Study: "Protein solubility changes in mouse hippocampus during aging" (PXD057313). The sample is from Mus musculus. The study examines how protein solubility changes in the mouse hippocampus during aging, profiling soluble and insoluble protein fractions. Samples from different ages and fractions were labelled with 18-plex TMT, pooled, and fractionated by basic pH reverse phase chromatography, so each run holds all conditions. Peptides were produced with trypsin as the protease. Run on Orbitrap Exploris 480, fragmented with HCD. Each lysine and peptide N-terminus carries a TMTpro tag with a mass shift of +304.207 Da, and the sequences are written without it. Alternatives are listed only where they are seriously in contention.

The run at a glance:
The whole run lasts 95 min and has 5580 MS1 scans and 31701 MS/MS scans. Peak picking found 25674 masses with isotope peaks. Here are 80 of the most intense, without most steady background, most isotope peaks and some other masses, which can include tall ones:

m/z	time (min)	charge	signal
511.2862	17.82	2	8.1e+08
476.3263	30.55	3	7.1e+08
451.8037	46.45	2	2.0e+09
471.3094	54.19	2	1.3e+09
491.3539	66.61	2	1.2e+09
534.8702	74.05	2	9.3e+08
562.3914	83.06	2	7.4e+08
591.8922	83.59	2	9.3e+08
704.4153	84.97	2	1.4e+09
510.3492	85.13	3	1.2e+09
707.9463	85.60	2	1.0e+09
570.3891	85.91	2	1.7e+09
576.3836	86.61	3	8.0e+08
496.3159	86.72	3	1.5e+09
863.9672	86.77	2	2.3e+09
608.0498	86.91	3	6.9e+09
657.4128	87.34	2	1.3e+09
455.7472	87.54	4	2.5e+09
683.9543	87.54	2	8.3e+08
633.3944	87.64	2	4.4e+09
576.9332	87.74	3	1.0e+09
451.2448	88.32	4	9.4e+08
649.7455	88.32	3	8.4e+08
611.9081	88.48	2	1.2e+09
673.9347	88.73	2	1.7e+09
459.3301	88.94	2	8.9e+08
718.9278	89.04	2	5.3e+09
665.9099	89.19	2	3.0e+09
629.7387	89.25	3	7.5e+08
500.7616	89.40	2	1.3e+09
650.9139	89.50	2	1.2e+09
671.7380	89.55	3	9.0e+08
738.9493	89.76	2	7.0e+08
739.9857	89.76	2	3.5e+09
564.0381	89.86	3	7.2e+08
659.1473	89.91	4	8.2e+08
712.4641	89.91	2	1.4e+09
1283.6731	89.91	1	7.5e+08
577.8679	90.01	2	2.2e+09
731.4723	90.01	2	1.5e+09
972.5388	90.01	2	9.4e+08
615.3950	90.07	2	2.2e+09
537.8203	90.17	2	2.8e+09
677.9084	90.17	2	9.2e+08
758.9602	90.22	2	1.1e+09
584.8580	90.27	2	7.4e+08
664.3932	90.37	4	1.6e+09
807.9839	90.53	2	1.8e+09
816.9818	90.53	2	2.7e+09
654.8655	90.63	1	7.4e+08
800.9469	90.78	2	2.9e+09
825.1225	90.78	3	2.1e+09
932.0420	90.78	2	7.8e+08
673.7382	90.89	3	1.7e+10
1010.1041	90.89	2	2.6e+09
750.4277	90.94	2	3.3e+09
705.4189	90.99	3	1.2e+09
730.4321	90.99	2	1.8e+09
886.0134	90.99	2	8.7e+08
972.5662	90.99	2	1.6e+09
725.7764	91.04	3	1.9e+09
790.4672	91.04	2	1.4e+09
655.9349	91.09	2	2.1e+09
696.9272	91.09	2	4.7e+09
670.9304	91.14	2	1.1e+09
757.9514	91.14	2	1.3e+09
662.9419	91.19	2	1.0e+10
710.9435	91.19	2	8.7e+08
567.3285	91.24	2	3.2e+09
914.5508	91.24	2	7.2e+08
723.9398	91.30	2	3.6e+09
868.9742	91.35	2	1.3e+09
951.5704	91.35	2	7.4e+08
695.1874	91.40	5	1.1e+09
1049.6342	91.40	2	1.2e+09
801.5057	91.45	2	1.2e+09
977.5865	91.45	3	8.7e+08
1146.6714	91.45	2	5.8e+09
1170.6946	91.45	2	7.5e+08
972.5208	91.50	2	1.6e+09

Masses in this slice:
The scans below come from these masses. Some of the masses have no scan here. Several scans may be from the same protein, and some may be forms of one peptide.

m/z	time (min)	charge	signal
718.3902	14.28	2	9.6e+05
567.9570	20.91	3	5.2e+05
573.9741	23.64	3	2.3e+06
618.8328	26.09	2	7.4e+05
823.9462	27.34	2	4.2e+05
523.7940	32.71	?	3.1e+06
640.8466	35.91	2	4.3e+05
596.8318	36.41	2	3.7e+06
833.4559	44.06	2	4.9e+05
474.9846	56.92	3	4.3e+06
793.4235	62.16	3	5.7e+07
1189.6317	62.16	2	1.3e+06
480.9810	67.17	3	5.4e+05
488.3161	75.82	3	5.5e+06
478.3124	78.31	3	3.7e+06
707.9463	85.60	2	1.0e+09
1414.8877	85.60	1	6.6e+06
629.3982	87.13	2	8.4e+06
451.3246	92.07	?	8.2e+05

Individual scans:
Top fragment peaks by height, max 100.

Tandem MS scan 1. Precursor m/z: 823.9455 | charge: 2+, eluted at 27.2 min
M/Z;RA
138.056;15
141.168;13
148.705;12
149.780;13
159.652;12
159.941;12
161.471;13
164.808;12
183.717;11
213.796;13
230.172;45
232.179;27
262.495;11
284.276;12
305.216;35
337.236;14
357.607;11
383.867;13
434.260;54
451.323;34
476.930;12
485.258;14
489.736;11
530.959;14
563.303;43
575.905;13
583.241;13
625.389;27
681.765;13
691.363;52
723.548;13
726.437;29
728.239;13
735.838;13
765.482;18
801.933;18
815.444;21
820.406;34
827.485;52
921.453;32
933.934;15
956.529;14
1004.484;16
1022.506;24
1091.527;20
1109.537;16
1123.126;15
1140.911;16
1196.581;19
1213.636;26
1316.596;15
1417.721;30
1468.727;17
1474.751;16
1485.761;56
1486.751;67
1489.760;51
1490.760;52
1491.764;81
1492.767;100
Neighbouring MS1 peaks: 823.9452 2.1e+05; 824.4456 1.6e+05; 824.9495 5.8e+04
Ions assigned: 451.323 (y1 +K); 625.389 (y3 +SS); 726.437 (y4 +T); 827.485 (y5 +T); 956.529 (y6 +E); 1213.636 (y8 +EQ); 434.260 (b1 +E); 563.303 (b2 +E); 691.363 (b3 +Q); 820.406 (b4 +E); 921.453 (b5 +T); 1022.506 (b6 +T); 1109.537 (b7 +S); 1004.484 (b6-18); 1091.527 (b7-18); 305.216 (tag ion)
Candidates, best first:
#1 EEQETTSSK: 99%

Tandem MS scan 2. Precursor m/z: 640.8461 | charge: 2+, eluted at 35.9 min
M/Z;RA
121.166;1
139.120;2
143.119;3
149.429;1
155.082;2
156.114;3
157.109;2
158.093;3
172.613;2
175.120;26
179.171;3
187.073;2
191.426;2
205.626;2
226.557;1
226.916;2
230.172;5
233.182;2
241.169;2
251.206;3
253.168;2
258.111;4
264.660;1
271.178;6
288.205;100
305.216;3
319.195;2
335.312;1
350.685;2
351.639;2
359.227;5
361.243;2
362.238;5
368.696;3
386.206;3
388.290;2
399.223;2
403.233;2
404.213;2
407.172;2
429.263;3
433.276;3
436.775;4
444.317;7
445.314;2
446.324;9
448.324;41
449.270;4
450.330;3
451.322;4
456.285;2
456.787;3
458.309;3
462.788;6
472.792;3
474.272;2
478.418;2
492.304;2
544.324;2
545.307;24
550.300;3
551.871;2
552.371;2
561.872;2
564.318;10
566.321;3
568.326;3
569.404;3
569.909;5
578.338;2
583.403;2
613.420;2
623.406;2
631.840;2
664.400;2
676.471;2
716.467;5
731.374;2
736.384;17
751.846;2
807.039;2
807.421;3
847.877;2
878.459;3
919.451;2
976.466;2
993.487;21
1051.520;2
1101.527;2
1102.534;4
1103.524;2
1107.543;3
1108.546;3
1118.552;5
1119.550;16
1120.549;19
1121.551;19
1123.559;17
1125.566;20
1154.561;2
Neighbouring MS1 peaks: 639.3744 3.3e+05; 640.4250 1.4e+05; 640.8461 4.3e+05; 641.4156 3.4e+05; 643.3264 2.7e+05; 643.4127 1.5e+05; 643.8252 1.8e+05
Ions assigned: 175.120 (y1 +R); 288.205 (y2 +L); 403.233 (y3 +D); 474.272 (y4 +A); 545.307 (y5 +A); 731.374 (y7 +AD); 919.451 (y9 +ST); 362.238 (b1 +G); 449.270 (b2 +S); 736.384 (b5 +TAD); 807.421 (b6 +A); 878.459 (b7 +A); 993.487 (b8 +D); 157.109 (y1-18); 158.093 (y1-17); 271.178 (y2-17); 386.206 (y3-17); 631.840 (precursor-18(2+)); 258.111 (int. ADA); 305.216 (tag ion)
Candidates, best first:
#1 GSTADAADLR: 99%

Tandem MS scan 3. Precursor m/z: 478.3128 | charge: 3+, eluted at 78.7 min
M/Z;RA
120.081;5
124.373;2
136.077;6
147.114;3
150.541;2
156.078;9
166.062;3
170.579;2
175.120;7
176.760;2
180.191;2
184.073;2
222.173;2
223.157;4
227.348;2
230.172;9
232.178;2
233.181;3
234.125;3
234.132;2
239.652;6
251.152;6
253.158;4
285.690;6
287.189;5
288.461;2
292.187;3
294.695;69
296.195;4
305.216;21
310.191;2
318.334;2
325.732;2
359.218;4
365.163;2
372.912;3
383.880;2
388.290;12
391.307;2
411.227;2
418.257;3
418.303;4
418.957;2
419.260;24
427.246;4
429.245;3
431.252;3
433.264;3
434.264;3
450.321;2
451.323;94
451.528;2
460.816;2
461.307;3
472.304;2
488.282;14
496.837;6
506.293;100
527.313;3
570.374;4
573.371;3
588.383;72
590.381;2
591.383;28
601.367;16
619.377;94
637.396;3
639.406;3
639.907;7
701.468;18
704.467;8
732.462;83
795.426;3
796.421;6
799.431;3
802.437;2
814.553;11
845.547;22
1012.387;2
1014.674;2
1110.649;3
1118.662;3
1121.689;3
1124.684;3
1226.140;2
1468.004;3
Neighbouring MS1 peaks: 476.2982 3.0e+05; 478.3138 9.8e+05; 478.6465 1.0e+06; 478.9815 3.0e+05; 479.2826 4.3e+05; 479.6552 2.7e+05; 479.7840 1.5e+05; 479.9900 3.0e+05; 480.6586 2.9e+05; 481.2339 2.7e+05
Ions assigned: 451.323 (y1 +K); 588.383 (y2 +H); 294.695 (y2(2+)); 701.468 (y3 +L); 814.553 (y4 +L); 1014.674 (y6 +SI); 419.260 (b1 +N); 506.293 (b2 +S); 619.377 (b3 +I); 732.462 (b4 +L); 845.547 (b5 +L); 570.374 (y2-18); 488.282 (b2-18); 601.367 (b3-18); 591.383 (a3); 704.467 (a4); 472.304 (precursor-18(3+)); 223.157 (int. LH-28); 251.152 (int. LH); 305.216 (tag ion)
Candidates, best first:
#1 NSILLHK: 95%

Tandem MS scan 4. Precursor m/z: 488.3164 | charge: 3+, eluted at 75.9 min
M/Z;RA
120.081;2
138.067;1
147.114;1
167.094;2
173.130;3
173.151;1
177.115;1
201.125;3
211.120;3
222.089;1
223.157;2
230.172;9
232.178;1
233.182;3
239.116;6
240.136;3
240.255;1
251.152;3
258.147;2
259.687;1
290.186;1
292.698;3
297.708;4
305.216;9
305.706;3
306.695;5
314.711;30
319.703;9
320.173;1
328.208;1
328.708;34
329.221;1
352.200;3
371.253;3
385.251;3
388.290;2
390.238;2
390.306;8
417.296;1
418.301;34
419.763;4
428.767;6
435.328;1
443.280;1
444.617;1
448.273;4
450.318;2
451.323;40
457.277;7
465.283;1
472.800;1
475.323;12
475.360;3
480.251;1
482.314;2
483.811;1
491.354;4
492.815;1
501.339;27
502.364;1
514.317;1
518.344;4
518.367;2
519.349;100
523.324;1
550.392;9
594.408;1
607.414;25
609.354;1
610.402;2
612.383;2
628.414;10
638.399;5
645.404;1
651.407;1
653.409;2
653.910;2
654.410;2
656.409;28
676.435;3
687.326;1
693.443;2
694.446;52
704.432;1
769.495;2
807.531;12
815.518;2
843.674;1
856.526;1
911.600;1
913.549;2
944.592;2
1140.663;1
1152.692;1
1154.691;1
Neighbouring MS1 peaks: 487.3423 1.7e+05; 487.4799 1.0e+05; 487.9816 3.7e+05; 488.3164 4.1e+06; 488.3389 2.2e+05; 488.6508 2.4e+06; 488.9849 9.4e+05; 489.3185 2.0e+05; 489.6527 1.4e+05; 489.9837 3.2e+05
Ions assigned: 451.323 (y1 +K); 550.392 (y2 +V); 607.414 (y3 +G); 694.446 (y4 +S); 807.531 (y5 +L); 944.592 (y6 +H); 472.800 (y6(2+)); 523.324 (y7(2+) +T); 418.301 (b1 +I); 519.349 (b2 +T); 656.409 (b3 +H); 328.708 (b3(2+)); 769.495 (b4 +L); 385.251 (b4(2+)); 856.526 (b5 +S); 428.767 (b5(2+)); 913.549 (b6 +G); 457.277 (b6(2+)); 676.435 (y4-18); 514.317 (y7-18(2+)); 501.339 (b2-18); 638.399 (b3-18); 319.703 (b3-18(2+)); 419.763 (b5-18(2+)); 448.273 (b6-18(2+)); 390.306 (a1); 491.354 (a2); 628.414 (a3); 482.314 (precursor-18(3+)); 173.130 (int. LS-28); 201.125 (int. LS); 211.120 (int. TH-28); 223.157 (int. HL-28); 239.116 (int. TH); 240.136 (int. LSG-18); 251.152 (int. HL); 258.147 (int. LSG); 352.200 (int. THL); 305.216 (tag ion)
Candidates, best first:
#1 ITHLSGVK: 99%

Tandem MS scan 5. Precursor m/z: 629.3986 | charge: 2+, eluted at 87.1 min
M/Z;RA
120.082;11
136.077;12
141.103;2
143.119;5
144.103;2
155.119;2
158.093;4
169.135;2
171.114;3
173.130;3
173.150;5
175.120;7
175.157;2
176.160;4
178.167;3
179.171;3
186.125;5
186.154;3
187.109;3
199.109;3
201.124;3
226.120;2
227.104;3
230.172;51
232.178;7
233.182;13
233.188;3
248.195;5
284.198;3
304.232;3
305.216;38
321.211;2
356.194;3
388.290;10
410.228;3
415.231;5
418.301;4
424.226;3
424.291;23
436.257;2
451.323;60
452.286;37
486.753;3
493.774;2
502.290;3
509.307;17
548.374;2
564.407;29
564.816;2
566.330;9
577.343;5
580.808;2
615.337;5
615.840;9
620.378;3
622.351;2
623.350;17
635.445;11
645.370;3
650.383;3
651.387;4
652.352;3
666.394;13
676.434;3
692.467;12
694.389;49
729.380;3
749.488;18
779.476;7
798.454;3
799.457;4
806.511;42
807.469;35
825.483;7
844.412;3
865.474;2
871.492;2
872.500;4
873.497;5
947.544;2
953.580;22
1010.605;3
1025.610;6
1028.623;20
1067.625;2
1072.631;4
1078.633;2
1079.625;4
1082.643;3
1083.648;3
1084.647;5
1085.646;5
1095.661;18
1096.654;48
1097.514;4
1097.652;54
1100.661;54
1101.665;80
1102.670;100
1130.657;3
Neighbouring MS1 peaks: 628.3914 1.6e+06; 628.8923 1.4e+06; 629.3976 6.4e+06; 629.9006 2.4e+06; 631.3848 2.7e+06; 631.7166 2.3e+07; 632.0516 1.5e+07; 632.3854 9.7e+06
Ions assigned: 451.323 (y1 +K); 564.407 (y2 +L); 635.445 (y3 +A); 692.467 (y4 +G); 749.488 (y5 +G); 806.511 (y6 +G); 452.286 (b1 +F); 509.307 (b2 +G); 566.330 (b3 +G); 623.350 (b4 +G); 694.389 (b5 +A); 807.469 (b6 +L); 424.291 (a1); 666.394 (a5); 779.476 (a6); 120.082 (F immonium); 305.216 (tag ion)
Candidates, best first:
#1 FGGGALK: 99%

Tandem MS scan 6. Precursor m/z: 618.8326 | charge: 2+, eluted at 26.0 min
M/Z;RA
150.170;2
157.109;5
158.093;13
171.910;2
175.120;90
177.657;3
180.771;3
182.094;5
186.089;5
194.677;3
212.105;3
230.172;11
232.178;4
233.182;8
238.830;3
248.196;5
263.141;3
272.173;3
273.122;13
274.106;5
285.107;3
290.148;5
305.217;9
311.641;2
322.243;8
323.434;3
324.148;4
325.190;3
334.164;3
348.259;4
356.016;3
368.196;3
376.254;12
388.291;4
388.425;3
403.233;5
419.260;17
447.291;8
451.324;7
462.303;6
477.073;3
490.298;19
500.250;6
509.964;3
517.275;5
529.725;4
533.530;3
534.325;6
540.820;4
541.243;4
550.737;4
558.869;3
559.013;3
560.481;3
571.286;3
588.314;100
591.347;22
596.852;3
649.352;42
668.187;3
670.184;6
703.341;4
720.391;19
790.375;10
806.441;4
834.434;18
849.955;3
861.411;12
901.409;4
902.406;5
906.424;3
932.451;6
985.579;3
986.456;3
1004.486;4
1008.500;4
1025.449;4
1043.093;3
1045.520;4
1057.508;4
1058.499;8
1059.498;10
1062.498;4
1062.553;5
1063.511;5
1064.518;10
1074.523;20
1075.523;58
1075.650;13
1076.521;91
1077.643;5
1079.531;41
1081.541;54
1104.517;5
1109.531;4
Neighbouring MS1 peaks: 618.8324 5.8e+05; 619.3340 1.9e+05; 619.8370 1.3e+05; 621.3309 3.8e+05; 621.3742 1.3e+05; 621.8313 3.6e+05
Ions assigned: 175.120 (y1 +R); 290.148 (y2 +D); 403.233 (y3 +L); 517.275 (y4 +N); 588.314 (y5 +A); 703.341 (y6 +D); 790.375 (y7 +S); 861.411 (y8 +A); 376.254 (b1 +A); 447.291 (b2 +A); 534.325 (b3 +S); 649.352 (b4 +D); 720.391 (b5 +A); 834.434 (b6 +N); 1062.553 (b8 +LD); 157.109 (y1-18); 158.093 (y1-17); 273.122 (y2-17); 500.250 (y4-17); 571.286 (y5-17); 1045.520 (b8-17); 348.259 (a1); 806.441 (a6); 274.106 (int. ASD); 305.217 (tag ion)
Candidates, best first:
#1 AASDANLDR: 99%

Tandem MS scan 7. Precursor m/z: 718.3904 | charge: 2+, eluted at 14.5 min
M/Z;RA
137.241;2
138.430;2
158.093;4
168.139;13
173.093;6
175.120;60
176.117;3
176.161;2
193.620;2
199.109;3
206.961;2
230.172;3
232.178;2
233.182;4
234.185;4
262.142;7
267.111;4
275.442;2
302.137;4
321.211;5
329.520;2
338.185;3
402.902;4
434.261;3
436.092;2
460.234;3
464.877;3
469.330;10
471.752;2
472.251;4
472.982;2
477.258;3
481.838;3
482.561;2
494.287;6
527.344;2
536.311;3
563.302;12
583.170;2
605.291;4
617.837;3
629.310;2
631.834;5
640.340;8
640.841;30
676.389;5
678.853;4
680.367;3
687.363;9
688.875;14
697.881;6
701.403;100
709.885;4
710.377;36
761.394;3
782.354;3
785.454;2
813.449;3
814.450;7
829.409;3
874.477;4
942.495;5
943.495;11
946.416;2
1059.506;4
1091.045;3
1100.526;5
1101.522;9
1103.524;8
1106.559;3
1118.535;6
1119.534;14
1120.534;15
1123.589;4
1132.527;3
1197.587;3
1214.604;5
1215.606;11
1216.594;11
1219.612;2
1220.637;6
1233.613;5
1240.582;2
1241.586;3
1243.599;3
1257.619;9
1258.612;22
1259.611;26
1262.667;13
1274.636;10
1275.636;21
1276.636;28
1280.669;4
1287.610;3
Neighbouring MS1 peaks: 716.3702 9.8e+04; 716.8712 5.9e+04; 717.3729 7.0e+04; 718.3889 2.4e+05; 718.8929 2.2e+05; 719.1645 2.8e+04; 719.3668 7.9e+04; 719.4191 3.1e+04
Ions assigned: 175.120 (y1 +R); 494.287 (y3 +YR); 434.261 (b1 +E); 563.302 (b2 +E); 676.389 (b3 +I); 813.449 (b4 +H); 942.495 (b5 +E); 471.752 (b5(2+)); 158.093 (y1-17); 477.258 (y3-17); 785.454 (a4)
Candidates, best first:
#1 EEIHEYRR: 90%

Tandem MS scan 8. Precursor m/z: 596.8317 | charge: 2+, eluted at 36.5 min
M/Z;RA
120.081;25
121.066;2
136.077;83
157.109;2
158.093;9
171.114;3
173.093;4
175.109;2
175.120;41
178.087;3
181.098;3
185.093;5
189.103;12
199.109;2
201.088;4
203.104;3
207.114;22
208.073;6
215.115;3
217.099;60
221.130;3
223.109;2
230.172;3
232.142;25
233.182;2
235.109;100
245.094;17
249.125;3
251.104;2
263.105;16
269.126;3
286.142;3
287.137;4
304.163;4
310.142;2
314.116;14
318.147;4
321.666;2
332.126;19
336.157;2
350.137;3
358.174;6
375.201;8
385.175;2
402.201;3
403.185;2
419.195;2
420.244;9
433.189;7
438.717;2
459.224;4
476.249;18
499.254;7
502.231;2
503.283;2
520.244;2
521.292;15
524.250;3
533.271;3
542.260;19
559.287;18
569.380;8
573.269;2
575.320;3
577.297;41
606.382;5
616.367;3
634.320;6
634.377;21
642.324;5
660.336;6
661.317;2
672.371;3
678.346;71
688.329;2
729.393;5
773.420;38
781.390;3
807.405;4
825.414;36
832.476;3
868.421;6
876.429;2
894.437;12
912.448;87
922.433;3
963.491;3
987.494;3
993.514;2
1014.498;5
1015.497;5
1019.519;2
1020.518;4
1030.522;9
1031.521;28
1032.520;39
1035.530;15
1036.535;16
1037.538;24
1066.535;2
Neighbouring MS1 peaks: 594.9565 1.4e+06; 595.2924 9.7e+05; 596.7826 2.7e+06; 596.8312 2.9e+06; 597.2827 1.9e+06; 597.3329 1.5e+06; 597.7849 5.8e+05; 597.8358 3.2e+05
Ions assigned: 175.120 (y1 +R); 232.142 (y2 +G); 559.287 (y5 +PTE); 672.371 (y6 +I); 773.420 (y7 +T); 420.244 (b1 +D); 521.292 (b2 +T); 634.377 (b3 +I); 832.476 (b5 +PT); 157.109 (y1-18); 158.093 (y1-17); 215.115 (y2-17); 223.109 (y4-17(2+)); 542.260 (y5-17); 503.283 (b2-18); 616.367 (b3-18); 606.382 (a3)
Candidates, best first:
#1 DTIPTEGR: 99%

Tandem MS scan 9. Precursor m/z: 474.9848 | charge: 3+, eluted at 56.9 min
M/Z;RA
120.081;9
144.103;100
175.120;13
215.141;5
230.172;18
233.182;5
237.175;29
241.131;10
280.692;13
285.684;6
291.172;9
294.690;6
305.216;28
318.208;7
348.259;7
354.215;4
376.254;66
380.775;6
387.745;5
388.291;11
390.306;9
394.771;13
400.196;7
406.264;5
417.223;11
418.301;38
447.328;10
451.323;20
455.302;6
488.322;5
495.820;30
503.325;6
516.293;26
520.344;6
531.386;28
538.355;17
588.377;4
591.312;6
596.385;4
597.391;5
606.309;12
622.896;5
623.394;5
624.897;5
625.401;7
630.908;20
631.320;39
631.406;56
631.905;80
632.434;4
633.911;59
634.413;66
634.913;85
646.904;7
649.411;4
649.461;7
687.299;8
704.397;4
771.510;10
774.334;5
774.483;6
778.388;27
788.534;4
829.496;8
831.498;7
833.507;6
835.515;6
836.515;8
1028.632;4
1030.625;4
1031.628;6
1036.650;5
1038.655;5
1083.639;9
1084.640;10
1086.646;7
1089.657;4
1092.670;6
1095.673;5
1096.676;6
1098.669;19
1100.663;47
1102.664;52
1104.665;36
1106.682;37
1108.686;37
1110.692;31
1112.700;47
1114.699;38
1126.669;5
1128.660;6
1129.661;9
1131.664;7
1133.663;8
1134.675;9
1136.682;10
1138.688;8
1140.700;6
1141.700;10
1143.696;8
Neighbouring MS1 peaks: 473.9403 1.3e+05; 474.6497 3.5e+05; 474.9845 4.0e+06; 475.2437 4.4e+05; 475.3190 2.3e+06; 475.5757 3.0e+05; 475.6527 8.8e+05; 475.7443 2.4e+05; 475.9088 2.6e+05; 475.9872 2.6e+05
Ions assigned: 451.323 (y1 +K); 538.355 (y2 +S); 318.208 (y3(2+) +P); 503.325 (y6(2+) +ITR); 418.301 (b1 +I); 531.386 (b2 +I); 632.434 (b3 +T); 788.534 (b4 +R); 394.771 (b4(2+)); 520.344 (y2-18); 774.483 (y4-17); 387.745 (y4-17(2+)); 771.510 (b4-17); 390.306 (a1); 305.216 (tag ion)
Candidates, best first:
#1 IITRPSK: 90%

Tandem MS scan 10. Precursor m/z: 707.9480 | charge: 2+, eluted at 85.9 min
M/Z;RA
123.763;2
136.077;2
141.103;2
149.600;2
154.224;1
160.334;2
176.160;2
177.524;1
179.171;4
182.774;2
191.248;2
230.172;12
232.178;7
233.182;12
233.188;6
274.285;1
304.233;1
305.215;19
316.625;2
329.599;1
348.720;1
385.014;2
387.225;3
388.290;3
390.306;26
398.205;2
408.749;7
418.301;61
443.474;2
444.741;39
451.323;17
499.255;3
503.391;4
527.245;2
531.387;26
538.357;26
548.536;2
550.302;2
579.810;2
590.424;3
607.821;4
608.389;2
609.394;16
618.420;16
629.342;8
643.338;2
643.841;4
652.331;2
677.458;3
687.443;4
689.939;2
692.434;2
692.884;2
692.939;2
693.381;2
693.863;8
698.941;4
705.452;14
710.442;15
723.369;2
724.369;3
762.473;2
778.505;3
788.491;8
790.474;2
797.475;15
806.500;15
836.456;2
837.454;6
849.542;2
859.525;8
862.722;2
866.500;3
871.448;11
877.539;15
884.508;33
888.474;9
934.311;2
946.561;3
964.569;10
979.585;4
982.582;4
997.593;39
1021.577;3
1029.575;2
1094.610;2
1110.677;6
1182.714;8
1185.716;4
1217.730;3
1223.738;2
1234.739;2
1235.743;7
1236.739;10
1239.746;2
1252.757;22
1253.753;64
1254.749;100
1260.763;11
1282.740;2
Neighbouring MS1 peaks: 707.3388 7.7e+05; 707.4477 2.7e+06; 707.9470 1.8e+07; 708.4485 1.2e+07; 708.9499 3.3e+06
Ions assigned: 451.323 (y1 +K); 538.357 (y2 +S); 609.394 (y3 +A); 710.442 (y4 +T); 797.475 (y5 +S); 884.508 (y6 +S); 997.593 (y7 +L); 418.301 (b1 +I); 531.387 (b2 +L); 618.420 (b3 +S); 705.452 (b4 +S); 806.500 (b5 +T); 877.539 (b6 +A); 964.569 (b7 +S); 692.434 (y4-18); 866.500 (y6-18); 979.585 (y7-18); 687.443 (b4-18); 788.491 (b5-18); 859.525 (b6-18); 946.561 (b7-18); 390.306 (a1); 503.391 (a2); 590.424 (a3); 677.458 (a4); 778.505 (a5); 849.542 (a6); 698.941 (precursor-18(2+)); 305.215 (tag ion)
Candidates, best first:
#1 ILSSTASK: 99%

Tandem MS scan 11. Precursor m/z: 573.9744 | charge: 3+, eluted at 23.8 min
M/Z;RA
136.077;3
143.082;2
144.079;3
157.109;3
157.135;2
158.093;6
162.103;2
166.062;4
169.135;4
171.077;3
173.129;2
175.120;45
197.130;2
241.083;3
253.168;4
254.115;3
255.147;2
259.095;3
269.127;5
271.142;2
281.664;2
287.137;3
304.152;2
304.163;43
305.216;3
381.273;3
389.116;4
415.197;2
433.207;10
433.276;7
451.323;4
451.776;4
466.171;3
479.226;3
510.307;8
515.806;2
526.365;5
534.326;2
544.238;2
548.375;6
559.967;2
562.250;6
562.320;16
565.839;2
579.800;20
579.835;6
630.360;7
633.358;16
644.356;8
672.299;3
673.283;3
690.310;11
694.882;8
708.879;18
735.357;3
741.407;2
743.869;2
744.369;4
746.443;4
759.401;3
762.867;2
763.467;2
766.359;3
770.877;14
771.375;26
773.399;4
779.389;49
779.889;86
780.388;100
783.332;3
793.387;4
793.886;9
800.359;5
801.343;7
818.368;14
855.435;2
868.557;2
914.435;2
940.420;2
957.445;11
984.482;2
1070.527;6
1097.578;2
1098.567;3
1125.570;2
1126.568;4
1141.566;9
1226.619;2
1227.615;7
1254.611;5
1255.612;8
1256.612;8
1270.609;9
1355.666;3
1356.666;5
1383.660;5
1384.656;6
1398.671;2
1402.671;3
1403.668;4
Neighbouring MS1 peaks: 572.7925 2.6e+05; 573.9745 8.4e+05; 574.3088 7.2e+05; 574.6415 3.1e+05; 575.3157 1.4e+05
Ions assigned: 175.120 (y1 +R); 304.163 (y2 +E); 433.207 (y3 +E); 562.250 (y4 +E); 690.310 (y5 +Q); 818.368 (y6 +Q); 579.800 (y9(2+) +ALR); 433.276 (b1 +Q); 562.320 (b2 +E); 633.358 (b3 +A); 746.443 (b4 +L); 451.776 (b5(2+) +R); 515.806 (b6(2+) +Q); 579.835 (b7(2+) +Q); 644.356 (b8(2+) +E); 708.879 (b9(2+) +E); 773.399 (b10(2+) +E); 157.109 (y1-18); 158.093 (y1-17); 287.137 (y2-17); 415.197 (y3-18); 544.238 (y4-18); 672.299 (y5-18); 673.283 (y5-17); 800.359 (y6-18); 801.343 (y6-17); 957.445 (y7-17); 479.226 (y7-17(2+)); 1070.527 (y8-17); 1141.566 (y9-17); 1270.609 (y10-17); 534.326 (a2); 305.216 (tag ion)
Candidates, best first:
#1 QEALRQQEEER: 99%

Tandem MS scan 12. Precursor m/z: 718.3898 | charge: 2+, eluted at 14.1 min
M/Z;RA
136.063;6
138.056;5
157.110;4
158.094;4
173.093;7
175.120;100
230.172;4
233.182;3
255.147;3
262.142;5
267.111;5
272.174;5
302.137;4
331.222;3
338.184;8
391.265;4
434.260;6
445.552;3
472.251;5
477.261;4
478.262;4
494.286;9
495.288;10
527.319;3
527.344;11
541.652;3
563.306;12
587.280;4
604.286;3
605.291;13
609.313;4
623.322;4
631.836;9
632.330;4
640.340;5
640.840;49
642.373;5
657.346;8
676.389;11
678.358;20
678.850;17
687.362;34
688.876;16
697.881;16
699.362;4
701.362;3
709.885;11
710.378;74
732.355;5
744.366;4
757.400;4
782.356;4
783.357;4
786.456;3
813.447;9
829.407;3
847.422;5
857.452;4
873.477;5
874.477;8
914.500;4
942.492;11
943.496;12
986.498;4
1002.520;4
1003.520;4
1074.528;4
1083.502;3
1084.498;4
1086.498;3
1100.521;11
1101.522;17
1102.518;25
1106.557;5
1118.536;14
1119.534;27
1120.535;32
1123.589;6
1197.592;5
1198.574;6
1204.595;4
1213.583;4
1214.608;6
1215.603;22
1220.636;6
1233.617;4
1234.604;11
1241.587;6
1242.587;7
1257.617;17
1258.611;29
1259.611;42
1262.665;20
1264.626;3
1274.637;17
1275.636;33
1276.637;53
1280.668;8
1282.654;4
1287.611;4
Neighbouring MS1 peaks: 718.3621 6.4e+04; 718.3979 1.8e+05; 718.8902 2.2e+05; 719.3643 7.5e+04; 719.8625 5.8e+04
Same precursor as scan 7 and at about the same time. Recurring here: that scan's b1, b2, b3, b4, b5, y1 and y3.
Ions assigned: 175.120 (y1 +R); 331.222 (y2 +R); 494.286 (y3 +Y); 873.477 (y6 +IHE); 1002.520 (y7 +E); 434.260 (b1 +E); 563.306 (b2 +E); 676.389 (b3 +I); 813.447 (b4 +H); 942.492 (b5 +E); 157.110 (y1-18); 158.094 (y1-17); 477.261 (y3-17); 914.500 (a5); 943.496 (b5+i); 1003.520 (y7+i)
Candidates, best first:
#1 EEIHEYRR: 99%

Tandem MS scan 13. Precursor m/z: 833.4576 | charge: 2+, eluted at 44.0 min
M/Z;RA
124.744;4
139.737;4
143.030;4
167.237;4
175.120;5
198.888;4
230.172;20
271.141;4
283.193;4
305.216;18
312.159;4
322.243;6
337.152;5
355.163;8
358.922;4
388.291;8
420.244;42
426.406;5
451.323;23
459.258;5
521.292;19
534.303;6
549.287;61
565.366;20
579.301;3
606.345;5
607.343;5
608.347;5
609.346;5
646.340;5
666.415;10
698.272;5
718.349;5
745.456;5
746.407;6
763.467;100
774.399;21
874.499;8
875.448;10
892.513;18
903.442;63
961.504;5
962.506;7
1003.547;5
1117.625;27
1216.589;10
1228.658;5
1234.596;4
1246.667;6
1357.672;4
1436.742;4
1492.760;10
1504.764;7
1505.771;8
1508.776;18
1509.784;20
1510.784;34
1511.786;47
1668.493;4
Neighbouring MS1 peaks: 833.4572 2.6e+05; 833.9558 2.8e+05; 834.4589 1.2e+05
Ions assigned: 451.323 (y1 +K); 565.366 (y2 +N); 666.415 (y3 +T); 763.467 (y4 +P); 892.513 (y5 +E); 1117.625 (y7 +PQ); 1246.667 (y8 +E); 420.244 (b1 +D); 549.287 (b2 +E); 646.340 (b3 +P); 774.399 (b4 +Q); 903.442 (b5 +E); 745.456 (y4-18); 874.499 (y5-18); 1003.547 (y6-17); 1228.658 (y8-18); 521.292 (a2); 746.407 (a4); 875.448 (a5); 337.152 (int. EPQ-18); 355.163 (int. EPQ); 305.216 (tag ion)
Candidates, best first:
#1 DEPQEPTNK: 99%

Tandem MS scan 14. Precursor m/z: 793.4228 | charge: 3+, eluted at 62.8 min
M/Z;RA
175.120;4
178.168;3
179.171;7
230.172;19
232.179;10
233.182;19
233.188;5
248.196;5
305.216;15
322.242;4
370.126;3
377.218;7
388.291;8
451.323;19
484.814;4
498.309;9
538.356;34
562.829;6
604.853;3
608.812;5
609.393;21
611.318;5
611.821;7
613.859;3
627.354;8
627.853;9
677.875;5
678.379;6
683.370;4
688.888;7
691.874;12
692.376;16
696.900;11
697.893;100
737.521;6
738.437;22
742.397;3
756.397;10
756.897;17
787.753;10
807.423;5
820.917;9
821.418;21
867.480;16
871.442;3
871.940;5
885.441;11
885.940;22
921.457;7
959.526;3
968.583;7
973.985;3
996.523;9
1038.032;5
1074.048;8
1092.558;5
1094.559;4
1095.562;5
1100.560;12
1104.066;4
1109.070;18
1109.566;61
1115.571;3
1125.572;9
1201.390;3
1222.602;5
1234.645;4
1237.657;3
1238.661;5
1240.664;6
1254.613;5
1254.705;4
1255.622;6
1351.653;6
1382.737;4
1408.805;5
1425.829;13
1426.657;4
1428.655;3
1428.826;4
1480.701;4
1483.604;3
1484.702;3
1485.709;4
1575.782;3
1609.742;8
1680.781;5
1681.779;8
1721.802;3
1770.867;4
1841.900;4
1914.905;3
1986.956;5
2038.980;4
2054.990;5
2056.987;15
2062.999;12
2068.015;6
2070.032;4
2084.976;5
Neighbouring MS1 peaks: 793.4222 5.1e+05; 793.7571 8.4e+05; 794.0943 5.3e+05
Ions assigned: 451.323 (y1 +K); 538.356 (y2 +S); 609.393 (y3 +A); 738.437 (y4 +E); 867.480 (y5 +E); 996.523 (y6 +E); 1125.572 (y7 +E); 1254.613 (y8 +E); 737.521 (b1 +K); 498.309 (b3(2+) +EE); 562.829 (b4(2+) +E); 627.354 (b5(2+) +E); 1382.737 (b6 +E); 691.874 (b6(2+)); 756.397 (b7(2+) +E); 820.917 (b8(2+) +E); 885.441 (b9(2+) +E); 787.753 (precursor-17(3+)); 305.216 (tag ion); 627.853 (b5(2+)+i); 692.376 (b6(2+)+i); 756.897 (b7(2+)+i); 885.940 (b9(2+)+i); 1255.622 (y8+i)
Candidates, best first:
#1 KEEEEEEEEASK: 99%

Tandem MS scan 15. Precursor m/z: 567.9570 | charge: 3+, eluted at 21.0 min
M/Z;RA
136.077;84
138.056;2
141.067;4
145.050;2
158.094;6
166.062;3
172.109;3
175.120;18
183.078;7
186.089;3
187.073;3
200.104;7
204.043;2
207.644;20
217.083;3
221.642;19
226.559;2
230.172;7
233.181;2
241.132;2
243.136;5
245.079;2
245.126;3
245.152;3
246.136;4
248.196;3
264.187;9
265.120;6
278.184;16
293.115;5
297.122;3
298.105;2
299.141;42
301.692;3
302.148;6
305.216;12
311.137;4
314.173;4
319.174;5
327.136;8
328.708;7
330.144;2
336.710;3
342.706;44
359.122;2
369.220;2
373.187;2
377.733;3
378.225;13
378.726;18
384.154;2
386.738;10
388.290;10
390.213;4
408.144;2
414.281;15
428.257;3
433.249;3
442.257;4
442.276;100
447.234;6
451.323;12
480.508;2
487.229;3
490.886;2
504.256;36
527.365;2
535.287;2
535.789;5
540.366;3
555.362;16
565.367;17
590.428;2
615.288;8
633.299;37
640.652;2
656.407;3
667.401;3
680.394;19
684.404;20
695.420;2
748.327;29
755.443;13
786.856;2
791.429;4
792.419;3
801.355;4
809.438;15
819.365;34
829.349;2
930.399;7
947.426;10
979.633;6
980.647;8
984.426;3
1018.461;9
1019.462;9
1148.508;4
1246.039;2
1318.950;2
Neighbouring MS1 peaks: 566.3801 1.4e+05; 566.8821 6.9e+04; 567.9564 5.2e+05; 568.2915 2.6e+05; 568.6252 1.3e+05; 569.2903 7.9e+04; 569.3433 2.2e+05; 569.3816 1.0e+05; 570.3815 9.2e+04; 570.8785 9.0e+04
Ions assigned: 175.120 (y1 +R); 319.174 (y3 +GS); 390.213 (y4 +A); 447.234 (y5 +G); 504.256 (y6 +G); 633.299 (y7 +E); 748.327 (y8 +D); 819.365 (y9 +A); 947.426 (y10 +Q); 1018.461 (y11 +A); 442.276 (b1 +H); 221.642 (b1(2+)); 555.362 (b2 +L); 278.184 (b2(2+)); 684.404 (b3 +E); 342.706 (b3(2+)); 755.443 (b4 +A); 378.225 (b4(2+)); 442.257 (b5(2+) +Q); 535.287 (b7(2+) +AD); 158.094 (y1-17); 245.126 (y2-17); 302.148 (y3-17); 373.187 (y4-17); 487.229 (y6-17); 615.288 (y7-18); 801.355 (y9-18); 930.399 (y10-17); 369.220 (b4-18(2+)); 433.249 (b5-18(2+)); 414.281 (a1); 527.365 (a2); 656.407 (a3); 172.109 (int. AQ-28); 186.089 (int. GGA); 187.073 (int. AD); 200.104 (int. AQ); 217.083 (int. DE-28); 243.136 (int. LE); 245.079 (int. DE); 314.173 (int. LEA); 359.122 (int. DEGG); 305.216 (tag ion); 1019.462 (y11+i)
Candidates, best first:
#1 HLEAQADEGGAGSR: 99%

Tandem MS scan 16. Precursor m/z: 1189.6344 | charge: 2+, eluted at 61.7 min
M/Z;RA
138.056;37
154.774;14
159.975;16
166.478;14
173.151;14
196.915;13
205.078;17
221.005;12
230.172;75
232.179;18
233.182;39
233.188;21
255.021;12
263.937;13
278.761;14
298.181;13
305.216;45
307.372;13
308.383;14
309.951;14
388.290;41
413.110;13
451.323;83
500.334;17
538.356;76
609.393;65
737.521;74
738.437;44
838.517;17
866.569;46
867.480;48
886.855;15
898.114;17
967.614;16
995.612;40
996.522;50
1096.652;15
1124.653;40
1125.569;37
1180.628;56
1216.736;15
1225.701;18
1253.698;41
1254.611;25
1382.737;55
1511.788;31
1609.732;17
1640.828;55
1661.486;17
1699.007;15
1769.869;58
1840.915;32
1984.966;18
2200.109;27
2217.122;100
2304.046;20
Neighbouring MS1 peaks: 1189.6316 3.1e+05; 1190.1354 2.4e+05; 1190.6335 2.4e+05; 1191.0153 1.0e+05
The same neutral mass as scan 14, in a different charge state. The peaks in common include scan 14's y1, y2, y3, y4, y5, y6, y7 and y8.
Ions assigned: 451.323 (y1 +K); 538.356 (y2 +S); 609.393 (y3 +A); 738.437 (y4 +E); 867.480 (y5 +E); 996.522 (y6 +E); 1125.569 (y7 +E); 1254.611 (y8 +E); 737.521 (b1 +K); 866.569 (b2 +E); 995.612 (b3 +E); 1124.653 (b4 +E); 1253.698 (b5 +E); 1382.737 (b6 +E); 1511.788 (b7 +E); 1640.828 (b8 +E); 1769.869 (b9 +E); 1840.915 (b10 +A); 967.614 (a3); 1096.652 (a4); 1225.701 (a5); 1180.628 (precursor-18(2+)); 305.216 (tag ion)
Candidates, best first:
#1 KEEEEEEEEASK: 99%

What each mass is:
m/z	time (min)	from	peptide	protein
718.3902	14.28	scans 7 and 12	EEIHEYRR	Ina
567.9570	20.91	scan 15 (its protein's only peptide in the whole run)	HLEAQADEGGAGSR	Ano8 (rests on one peptide)
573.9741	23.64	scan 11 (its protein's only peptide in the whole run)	QEALRQQEEER	Cplx2 (rests on one peptide)
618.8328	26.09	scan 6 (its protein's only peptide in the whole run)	AASDANLDR	Ccdc28a (rests on one peptide)
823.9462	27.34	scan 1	EEQETTSSK	Tpr
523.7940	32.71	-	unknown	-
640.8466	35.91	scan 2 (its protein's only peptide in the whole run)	GSTADAADLR	Ankrd52 (rests on one peptide)
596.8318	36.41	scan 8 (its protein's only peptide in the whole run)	DTIPTEGR	Apc (rests on one peptide)
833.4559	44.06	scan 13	DEPQEPTNK	Tpr
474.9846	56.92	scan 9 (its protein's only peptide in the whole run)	IITRPSK	Wdr18 (rests on one peptide)
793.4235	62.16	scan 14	KEEEEEEEEASK	Ina
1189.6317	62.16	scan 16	KEEEEEEEEASK	Ina
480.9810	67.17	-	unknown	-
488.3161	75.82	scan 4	ITHLSGVK	Tpr
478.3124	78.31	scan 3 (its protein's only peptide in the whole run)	NSILLHK	Hcn4 (or a close relative) (rests on one peptide)
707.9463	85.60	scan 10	ILSSTASK	Ina
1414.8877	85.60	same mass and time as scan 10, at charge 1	ILSSTASK	Ina
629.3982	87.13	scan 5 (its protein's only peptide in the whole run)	FGGGALK	Rabl3 (rests on one peptide)
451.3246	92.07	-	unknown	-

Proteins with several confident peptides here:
- Scans 1, 4 and 13: 3 peptides of Nucleoprotein TPR (Tpr, F6ZDS4). These scans cover residues 641-649, 1634-1641 and 1699-1707 of its 2431 residues.
- Scans 7, 10, 12, 14 and 16: 3 peptides of Alpha-internexin (Ina, P46660). These scans cover residues 310-317, 431-438 and 448-459 of its 501 residues.